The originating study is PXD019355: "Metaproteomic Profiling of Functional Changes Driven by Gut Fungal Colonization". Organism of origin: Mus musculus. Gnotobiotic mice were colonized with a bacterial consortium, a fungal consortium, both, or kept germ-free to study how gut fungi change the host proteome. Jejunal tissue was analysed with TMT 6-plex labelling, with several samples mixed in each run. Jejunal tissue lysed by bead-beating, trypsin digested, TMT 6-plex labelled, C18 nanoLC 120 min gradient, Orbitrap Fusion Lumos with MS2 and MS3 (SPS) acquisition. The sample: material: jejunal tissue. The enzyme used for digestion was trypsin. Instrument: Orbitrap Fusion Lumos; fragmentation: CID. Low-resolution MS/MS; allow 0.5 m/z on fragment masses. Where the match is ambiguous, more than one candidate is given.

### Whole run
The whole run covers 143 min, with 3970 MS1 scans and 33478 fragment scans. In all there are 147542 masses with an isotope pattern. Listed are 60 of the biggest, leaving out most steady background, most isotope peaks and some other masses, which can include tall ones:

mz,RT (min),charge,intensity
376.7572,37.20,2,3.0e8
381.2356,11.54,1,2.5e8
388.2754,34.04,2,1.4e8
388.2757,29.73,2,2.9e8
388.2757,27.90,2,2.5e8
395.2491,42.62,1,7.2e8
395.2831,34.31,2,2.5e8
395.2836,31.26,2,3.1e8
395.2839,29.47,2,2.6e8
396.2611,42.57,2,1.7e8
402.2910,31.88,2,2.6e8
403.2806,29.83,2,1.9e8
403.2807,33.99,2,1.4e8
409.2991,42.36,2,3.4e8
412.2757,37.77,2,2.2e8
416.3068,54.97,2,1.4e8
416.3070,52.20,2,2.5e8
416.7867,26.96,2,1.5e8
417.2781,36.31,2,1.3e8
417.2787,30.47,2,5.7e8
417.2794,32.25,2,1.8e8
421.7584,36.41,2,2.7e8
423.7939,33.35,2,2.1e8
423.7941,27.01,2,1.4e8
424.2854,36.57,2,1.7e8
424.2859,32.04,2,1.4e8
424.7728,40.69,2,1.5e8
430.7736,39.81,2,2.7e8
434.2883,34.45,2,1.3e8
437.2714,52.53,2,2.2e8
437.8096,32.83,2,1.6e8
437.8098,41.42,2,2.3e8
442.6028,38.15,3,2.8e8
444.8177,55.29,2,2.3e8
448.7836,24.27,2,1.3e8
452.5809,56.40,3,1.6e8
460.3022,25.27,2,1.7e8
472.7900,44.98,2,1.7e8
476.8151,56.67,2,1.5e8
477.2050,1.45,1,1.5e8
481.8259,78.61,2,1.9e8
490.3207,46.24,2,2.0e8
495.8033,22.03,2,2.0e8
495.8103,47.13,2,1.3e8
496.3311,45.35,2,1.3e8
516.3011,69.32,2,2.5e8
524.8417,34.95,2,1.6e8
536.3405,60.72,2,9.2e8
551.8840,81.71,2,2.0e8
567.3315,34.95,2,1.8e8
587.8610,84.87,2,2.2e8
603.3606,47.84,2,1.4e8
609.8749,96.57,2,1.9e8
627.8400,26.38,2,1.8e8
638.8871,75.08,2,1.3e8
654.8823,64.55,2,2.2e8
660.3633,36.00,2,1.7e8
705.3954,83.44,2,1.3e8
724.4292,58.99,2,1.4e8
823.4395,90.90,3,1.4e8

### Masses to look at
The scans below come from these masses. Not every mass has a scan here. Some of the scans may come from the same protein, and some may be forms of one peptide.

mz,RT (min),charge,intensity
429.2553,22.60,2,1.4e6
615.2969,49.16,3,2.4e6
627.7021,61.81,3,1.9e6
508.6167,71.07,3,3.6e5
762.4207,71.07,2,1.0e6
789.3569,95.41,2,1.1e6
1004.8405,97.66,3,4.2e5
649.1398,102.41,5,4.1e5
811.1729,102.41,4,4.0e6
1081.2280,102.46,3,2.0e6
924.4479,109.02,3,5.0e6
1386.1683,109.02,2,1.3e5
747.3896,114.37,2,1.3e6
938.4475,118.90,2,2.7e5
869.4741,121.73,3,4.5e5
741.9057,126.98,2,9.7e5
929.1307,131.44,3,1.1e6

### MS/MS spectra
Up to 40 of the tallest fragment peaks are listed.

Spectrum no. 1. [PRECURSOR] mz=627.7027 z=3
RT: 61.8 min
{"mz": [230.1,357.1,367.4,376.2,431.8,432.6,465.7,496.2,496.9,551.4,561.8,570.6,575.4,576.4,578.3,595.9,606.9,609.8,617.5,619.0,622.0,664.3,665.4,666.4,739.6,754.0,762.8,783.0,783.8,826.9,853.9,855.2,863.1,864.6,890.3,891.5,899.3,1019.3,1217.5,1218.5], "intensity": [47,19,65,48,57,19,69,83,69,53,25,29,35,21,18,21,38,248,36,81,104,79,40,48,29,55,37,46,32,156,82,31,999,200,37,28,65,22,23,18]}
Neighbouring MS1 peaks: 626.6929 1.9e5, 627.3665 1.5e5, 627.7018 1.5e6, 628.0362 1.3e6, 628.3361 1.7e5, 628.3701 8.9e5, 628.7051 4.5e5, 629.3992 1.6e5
Fragment assignments: 609.8 y6^2+, 622.0 precursor-H2O^3+, 496.2 y4^2+, 664.3 b4, 367.4 y2^2+, 431.8 y3^2+, 551.4 b3, 783.0 y9^2+, 665.4 b4 isotope, 890.3 b6, 739.6 y8^2+, 1019.3 b7
Possible sequences:
  [TMT6plex]-SSFLPEEEK[TMT6plex]K[TMT6plex] | confident
Protein: Adenosine deaminase (Ada, P03958)

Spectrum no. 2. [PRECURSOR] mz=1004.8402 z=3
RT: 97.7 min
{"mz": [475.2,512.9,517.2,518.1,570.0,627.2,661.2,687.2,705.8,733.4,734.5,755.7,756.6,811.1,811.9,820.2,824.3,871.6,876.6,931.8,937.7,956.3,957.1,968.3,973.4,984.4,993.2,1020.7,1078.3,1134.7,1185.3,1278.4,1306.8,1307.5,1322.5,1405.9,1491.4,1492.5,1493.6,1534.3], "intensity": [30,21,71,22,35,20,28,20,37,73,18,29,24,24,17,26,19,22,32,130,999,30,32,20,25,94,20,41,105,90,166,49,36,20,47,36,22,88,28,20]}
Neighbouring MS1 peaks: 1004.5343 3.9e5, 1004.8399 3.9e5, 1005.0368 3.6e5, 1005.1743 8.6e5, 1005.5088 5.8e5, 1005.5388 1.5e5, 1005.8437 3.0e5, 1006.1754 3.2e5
Fragment assignments: 937.7 y23^3+ or b17^2+, 1185.3 y19^2+, 931.8 y23-H2O^3+ or y23-NH3^3+, 1078.3 y17^2+, 1134.7 y18^2+, 733.4 y4, 1278.4 y20^2+, 1020.7 y16^2+, 1405.9 y23^2+, 1306.8 y21^2+, 570.0 y8^2+, 876.6 y14^2+, 820.2 y13^2+, 973.4 b9, 811.1 y13-H2O^2+, 512.9 y7^2+, 734.5 y4 isotope
Possible sequences:
  TTPTGWTLDQC[Carbamidomethyl]IQTGVDNPGHPFIK[TMT6plex] | confident
Protein: Creatine kinase U-type, mitochondrial (Ckmt1, P30275)

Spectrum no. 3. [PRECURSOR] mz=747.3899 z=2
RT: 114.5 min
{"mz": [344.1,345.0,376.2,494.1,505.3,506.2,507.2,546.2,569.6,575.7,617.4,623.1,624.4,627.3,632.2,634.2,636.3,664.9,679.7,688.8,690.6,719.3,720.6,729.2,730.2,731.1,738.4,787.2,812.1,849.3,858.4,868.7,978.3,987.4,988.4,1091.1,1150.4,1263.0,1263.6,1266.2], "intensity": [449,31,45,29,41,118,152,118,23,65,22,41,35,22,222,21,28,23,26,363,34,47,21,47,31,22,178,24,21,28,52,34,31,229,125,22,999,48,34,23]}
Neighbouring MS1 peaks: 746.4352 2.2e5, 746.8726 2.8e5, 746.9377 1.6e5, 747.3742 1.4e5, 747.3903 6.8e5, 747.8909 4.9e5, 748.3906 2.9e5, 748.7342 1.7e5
Fragment assignments: 1150.4 b8, 344.1 y3, 987.4 b7, 738.4 precursor-H2O^2+, 507.2 y4, 988.4 y9, 506.2 b2, 858.4 b6, 787.2 b5
Possible sequences:
  [TMT6plex]-LYPPSAEYPDL | confident
Protein: Creatine kinase U-type, mitochondrial (Ckmt1, P30275)

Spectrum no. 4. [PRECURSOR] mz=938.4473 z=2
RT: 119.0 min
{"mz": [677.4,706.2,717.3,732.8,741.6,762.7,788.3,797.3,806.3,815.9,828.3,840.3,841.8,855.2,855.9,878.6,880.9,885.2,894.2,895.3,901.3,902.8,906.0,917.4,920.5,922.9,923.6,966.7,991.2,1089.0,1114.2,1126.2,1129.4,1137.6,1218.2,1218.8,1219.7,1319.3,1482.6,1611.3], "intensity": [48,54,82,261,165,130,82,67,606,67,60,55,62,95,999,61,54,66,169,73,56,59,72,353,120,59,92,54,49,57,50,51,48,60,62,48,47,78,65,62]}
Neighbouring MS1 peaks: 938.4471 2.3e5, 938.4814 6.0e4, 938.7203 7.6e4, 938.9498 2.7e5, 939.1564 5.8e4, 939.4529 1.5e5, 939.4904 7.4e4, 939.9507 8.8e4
Fragment assignments: 717.3 b5, 788.3 b6, 1319.3 b11, 1482.6 b12, 1218.2 b10
Possible sequences:
  [TMT6plex]-TVGMVAGDEETYEVF | probable
Protein: Creatine kinase U-type, mitochondrial (Ckmt1, P30275)

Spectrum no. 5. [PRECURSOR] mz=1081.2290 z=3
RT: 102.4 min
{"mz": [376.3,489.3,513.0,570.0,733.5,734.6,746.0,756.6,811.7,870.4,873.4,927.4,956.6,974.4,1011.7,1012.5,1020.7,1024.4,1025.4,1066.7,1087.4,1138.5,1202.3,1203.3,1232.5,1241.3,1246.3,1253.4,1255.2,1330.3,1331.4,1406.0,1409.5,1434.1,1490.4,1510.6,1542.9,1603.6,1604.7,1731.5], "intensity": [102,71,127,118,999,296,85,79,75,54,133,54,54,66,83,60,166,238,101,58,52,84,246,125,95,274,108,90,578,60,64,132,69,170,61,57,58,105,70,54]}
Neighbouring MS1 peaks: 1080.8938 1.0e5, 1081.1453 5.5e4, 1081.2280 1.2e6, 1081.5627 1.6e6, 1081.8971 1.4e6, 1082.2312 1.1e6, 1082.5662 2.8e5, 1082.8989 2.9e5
Relative to scan 2, this peptide measures about 229.17 Da heavier. Shared peaks include that scan's y4, y7^2+, y8^2+, y16^2+ and y23^2+. Moved by the same mass: scan 2's b9 to 1202.3.
Fragment assignments: 733.5 y4, 1255.2 b21^2+, 734.6 y4 isotope, 1202.3 b9, 1024.4 y7, 1434.1 b24^2+, 1020.7 y16^2+, 873.4 b6, 1406.0 y23^2+, 513.0 y7^2+, 1203.3 b9 isotope, 570.0 y8^2+, 1246.3 b21-H2O^2+ or b21-NH3^2+, 1603.6 b12, 376.3 y1, 1025.4 y7 isotope, 1253.4 y9, 1138.5 y8, 1011.7 y16-H2O^2+ or y16-NH3^2+, 756.6 y18^3+, 489.3 y2, 1604.7 b12 isotope, 1409.5 y11, 974.4 b7, 1490.4 b11, 1330.3 b10, 1510.6 y12, 1731.5 b13, 870.4 y5, 927.4 y6, 956.6 y15^2+, 1087.4 b8
Possible sequences:
  [TMT6plex]-TTPTGWTLDQC[Carbamidomethyl]IQTGVDNPGHPFIK[TMT6plex] | confident
Protein: Creatine kinase U-type, mitochondrial (Ckmt1, P30275)

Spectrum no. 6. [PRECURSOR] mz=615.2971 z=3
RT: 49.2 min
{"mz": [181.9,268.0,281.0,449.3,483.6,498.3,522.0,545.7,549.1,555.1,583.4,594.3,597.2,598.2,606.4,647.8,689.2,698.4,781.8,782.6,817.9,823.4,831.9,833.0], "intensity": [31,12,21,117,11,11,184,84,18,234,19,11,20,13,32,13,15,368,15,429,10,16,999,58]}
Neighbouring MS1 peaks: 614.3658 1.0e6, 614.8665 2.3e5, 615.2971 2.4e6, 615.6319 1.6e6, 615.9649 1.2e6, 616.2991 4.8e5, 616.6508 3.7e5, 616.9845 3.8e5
Fragment assignments: 831.9 b13^2+, 782.6 b12^2+, 698.4 b10^2+, 555.1 b13^3+, 522.0 b12^3+, 449.3 y4, 545.7 y10^2+, 181.9 y1, 281.0 y2
Possible sequences:
  [TMT6plex]-HNNC[Carbamidomethyl]MASHLTPAVY | probable
Protein: Creatine kinase U-type, mitochondrial (Ckmt1, P30275)

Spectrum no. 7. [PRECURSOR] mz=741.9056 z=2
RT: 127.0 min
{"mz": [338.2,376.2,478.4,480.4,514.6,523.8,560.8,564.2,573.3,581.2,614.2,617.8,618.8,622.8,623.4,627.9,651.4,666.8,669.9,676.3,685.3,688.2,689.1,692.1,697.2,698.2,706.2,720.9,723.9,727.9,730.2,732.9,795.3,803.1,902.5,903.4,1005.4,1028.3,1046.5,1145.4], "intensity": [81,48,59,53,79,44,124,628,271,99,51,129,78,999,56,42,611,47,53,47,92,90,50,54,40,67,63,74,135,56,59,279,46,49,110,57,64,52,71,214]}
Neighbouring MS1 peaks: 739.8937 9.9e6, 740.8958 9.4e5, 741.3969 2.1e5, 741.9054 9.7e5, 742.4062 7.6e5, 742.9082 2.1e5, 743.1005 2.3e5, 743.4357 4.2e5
Fragment assignments: 732.9 precursor-H2O^2+, 1145.4 b9, 902.5 b6, 581.2 y6, 688.2 b4, 338.2 y3, 1046.5 b8, 1005.4 y10, 478.4 b2, 903.4 b6 isotope, 689.1 b4 isotope, 795.3 y8
Possible sequences:
  [TMT6plex]-TFPLDVGSVVGY | confident
Protein: Prolyl endopeptidase (Prep, Q9QUR6)

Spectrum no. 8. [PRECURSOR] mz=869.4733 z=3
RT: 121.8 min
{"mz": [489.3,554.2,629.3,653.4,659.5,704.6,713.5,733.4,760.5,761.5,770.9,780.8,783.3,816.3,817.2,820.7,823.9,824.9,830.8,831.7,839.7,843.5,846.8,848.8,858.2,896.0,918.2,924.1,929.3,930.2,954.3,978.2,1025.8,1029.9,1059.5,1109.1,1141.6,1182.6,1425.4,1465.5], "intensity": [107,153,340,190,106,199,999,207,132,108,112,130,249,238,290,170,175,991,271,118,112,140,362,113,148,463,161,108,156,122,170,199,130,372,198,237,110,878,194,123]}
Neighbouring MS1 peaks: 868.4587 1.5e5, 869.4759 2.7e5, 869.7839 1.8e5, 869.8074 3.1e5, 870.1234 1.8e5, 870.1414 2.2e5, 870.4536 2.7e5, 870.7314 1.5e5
Fragment assignments: 733.4 b9^2+, 1059.5 b16^2+, 820.7 y13^2+, 760.5 y5, 1465.5 b9, 1141.6 y9, 924.1 b13^2+, 489.3 y2, 659.5 y4
Possible sequences:
  [TMT6plex]-LWYC[Carbamidomethyl]DLQQEPNGITGILK[TMT6plex] | probable
Protein: Prolyl endopeptidase (Prep, Q9QUR6)

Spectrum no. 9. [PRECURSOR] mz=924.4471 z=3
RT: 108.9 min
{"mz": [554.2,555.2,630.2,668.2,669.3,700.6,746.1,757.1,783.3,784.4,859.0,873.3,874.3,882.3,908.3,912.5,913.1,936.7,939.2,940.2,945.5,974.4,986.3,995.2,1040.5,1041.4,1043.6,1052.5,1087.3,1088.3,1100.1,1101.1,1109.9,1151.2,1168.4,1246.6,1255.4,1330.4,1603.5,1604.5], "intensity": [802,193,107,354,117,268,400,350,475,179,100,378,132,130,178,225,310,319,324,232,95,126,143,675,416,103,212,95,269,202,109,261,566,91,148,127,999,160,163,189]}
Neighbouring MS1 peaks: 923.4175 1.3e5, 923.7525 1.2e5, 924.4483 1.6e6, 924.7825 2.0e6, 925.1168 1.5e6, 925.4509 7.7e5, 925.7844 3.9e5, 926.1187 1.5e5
Compared with scan 5, the neutral mass is about 470.35 Da lighter. Shared peaks include scan 5's b6, b7, b8, b10, b12 and b21^2+. Shifted by that mass: scan 5's y7 to 554.2 (y5 here), y8 to 668.2 (y6 here), y9 to 783.3 (y7 here), y11 to 939.2 (y9 here), y12 to 1040.5 (y10 here).
Fragment assignments: 1255.4 b21^2+, 554.2 y5, 995.2 b16^2+, 1109.9 b18^2+, 783.3 y7, 1040.5 y10, 746.1 b11^2+, 873.3 b6, 668.2 y6, 939.2 y9, 936.7 b15-H2O^2+, 1087.3 b8, 940.2 y9 isotope, 1088.3 b8 isotope, 555.2 y5 isotope, 1604.5 b12 isotope, 784.4 y7 isotope, 1603.5 b12, 1330.4 b10, 1168.4 y11, 874.3 b6 isotope, 882.3 y8, 974.4 b7, 669.3 y6 isotope, 630.2 b4, 1041.4 y10 isotope, 1052.5 b17^2+, 945.5 b15^2+
Possible sequences:
  [TMT6plex]-TTPTGWTLDQC[Carbamidomethyl]IQTGVDNPGHPF | confident
Protein: Creatine kinase U-type, mitochondrial (Ckmt1, P30275)

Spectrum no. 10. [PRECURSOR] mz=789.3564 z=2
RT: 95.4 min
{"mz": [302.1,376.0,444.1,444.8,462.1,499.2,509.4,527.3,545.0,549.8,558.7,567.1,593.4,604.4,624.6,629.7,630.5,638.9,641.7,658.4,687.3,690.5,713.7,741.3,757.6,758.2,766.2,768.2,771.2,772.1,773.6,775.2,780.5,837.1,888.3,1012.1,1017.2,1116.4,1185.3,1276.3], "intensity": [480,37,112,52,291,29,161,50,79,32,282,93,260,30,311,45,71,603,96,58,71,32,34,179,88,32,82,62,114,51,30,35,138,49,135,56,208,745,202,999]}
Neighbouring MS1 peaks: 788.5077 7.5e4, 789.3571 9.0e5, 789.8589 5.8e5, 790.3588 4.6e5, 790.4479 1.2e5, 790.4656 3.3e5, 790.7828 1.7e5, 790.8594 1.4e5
Fragment assignments: 1276.3 b8, 1116.4 b7, 638.9 b8^2+, 302.1 y2, 462.1 y3, 558.7 b7^2+, 741.3 b4, 509.4 b6^2+, 780.5 precursor-H2O^2+, 888.3 b5, 444.1 y3-H2O, 687.3 b9^2+, 604.4 b3
Possible sequences:
  [TMT6plex]-ENMHFEVC[Carbamidomethyl]PW | confident
Protein: Adenosine deaminase (Ada, P03958)

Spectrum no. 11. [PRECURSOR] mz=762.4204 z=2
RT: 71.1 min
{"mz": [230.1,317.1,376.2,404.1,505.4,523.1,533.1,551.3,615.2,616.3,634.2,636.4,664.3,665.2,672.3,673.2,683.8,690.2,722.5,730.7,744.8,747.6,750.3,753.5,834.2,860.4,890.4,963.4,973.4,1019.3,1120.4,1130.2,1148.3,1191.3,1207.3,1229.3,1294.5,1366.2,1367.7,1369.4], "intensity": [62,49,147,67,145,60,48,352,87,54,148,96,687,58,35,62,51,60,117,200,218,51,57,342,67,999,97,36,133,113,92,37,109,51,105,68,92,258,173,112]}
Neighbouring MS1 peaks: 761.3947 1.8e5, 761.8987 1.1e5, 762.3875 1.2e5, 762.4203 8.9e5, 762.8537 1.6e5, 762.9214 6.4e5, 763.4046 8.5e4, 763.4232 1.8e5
Compared with scan 1, this peptide measures about 357.26 Da lighter. The peaks in common include that scan's b3, b4, b6 and b7.
Fragment assignments: 860.4 y5, 664.3 b4, 551.3 b3, 753.5 precursor-H2O^2+, 634.2 y3, 376.2 y1 or a2, 505.4 y2, 973.4 y6, 1019.3 b7, 1148.3 b8, 1207.3 y8, 890.4 b6, 1120.4 y7, 404.1 b2, 523.1 a3, 665.2 b4 isotope, 317.1 b1, 533.1 b3-H2O
Possible sequences:
  [TMT6plex]-SSFLPEEEK[TMT6plex] | confident
Protein: Adenosine deaminase (Ada, P03958)

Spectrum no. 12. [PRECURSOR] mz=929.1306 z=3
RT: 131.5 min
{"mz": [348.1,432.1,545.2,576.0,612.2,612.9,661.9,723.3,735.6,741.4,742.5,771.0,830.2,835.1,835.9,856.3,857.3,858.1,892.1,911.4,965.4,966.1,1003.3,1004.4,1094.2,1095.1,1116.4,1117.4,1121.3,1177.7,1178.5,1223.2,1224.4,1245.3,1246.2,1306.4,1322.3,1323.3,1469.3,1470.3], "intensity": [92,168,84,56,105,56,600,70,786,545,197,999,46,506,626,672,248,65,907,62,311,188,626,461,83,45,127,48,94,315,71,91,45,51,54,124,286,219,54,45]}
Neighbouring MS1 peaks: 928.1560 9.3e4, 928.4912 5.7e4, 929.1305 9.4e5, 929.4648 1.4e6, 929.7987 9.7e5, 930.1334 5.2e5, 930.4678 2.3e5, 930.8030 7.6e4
Fragment assignments: 771.0 b12^2+, 892.1 b14^2+, 735.6 b11^2+, 856.3 y7, 835.9 b13^2+, 1003.3 y8, 661.9 b10^2+, 741.4 y6, 1004.4 y8 isotope, 1177.7 b19^2+, 965.4 b15^2+, 1322.3 b10, 857.3 y7 isotope, 1323.3 b10 isotope, 742.5 y6 isotope, 432.1 y3, 1116.4 y9, 1306.4 b21^2+, 612.2 b9^2+, 1121.3 b18^2+, 1223.2 b9, 545.2 y4, 1094.2 b8, 1469.3 b11, 1245.3 y10, 1117.4 y9 isotope, 830.2 b6, 1224.4 b9 isotope, 1095.1 b8 isotope, 1470.3 b11 isotope
Possible sequences:
  [TMT6plex]-VAGDEETYEVFAELFDPVIQER | confident
Protein: Creatine kinase U-type, mitochondrial (Ckmt1, P30275)

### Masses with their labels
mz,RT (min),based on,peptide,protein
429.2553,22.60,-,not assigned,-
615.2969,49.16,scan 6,[TMT6plex]-HNNC[Carbamidomethyl]MASHLTPAVY,Ckmt1
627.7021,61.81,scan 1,[TMT6plex]-SSFLPEEEK[TMT6plex]K[TMT6plex],Ada
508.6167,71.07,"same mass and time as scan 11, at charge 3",[TMT6plex]-SSFLPEEEK[TMT6plex],Ada
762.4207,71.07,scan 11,[TMT6plex]-SSFLPEEEK[TMT6plex],Ada
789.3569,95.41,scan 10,[TMT6plex]-ENMHFEVC[Carbamidomethyl]PW,Ada
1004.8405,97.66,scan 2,TTPTGWTLDQC[Carbamidomethyl]IQTGVDNPGHPFIK[TMT6plex],Ckmt1
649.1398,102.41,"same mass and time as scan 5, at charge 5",[TMT6plex]-TTPTGWTLDQC[Carbamidomethyl]IQTGVDNPGHPFIK[TMT6plex],Ckmt1
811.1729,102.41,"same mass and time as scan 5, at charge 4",[TMT6plex]-TTPTGWTLDQC[Carbamidomethyl]IQTGVDNPGHPFIK[TMT6plex],Ckmt1
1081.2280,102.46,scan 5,[TMT6plex]-TTPTGWTLDQC[Carbamidomethyl]IQTGVDNPGHPFIK[TMT6plex],Ckmt1
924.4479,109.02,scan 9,[TMT6plex]-TTPTGWTLDQC[Carbamidomethyl]IQTGVDNPGHPF,Ckmt1
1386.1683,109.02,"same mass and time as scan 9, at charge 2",[TMT6plex]-TTPTGWTLDQC[Carbamidomethyl]IQTGVDNPGHPF,Ckmt1
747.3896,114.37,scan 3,[TMT6plex]-LYPPSAEYPDL,Ckmt1
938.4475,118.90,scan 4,[TMT6plex]-TVGMVAGDEETYEVF,Ckmt1
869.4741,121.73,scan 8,[TMT6plex]-LWYC[Carbamidomethyl]DLQQEPNGITGILK[TMT6plex],Prep
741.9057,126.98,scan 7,[TMT6plex]-TFPLDVGSVVGY,Prep
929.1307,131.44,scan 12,[TMT6plex]-VAGDEETYEVFAELFDPVIQER,Ckmt1

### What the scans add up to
- Scans 1, 10 and 11: 3 peptides of Adenosine deaminase (Ada, P03958). These scans cover residues 255-264 and 332-341 of its 352 residues.
- Scans 2, 3, 4, 5, 6, 9 and 12: 6 peptides of Creatine kinase U-type, mitochondrial (Ckmt1, P30275). These scans cover residues 47-57, 60-73 and 80-130 of its 418 residues.
- Scans 7 and 8: 2 peptides of Prolyl endopeptidase (Prep, Q9QUR6). These scans cover residues 261-278 and 374-385 of its 710 residues.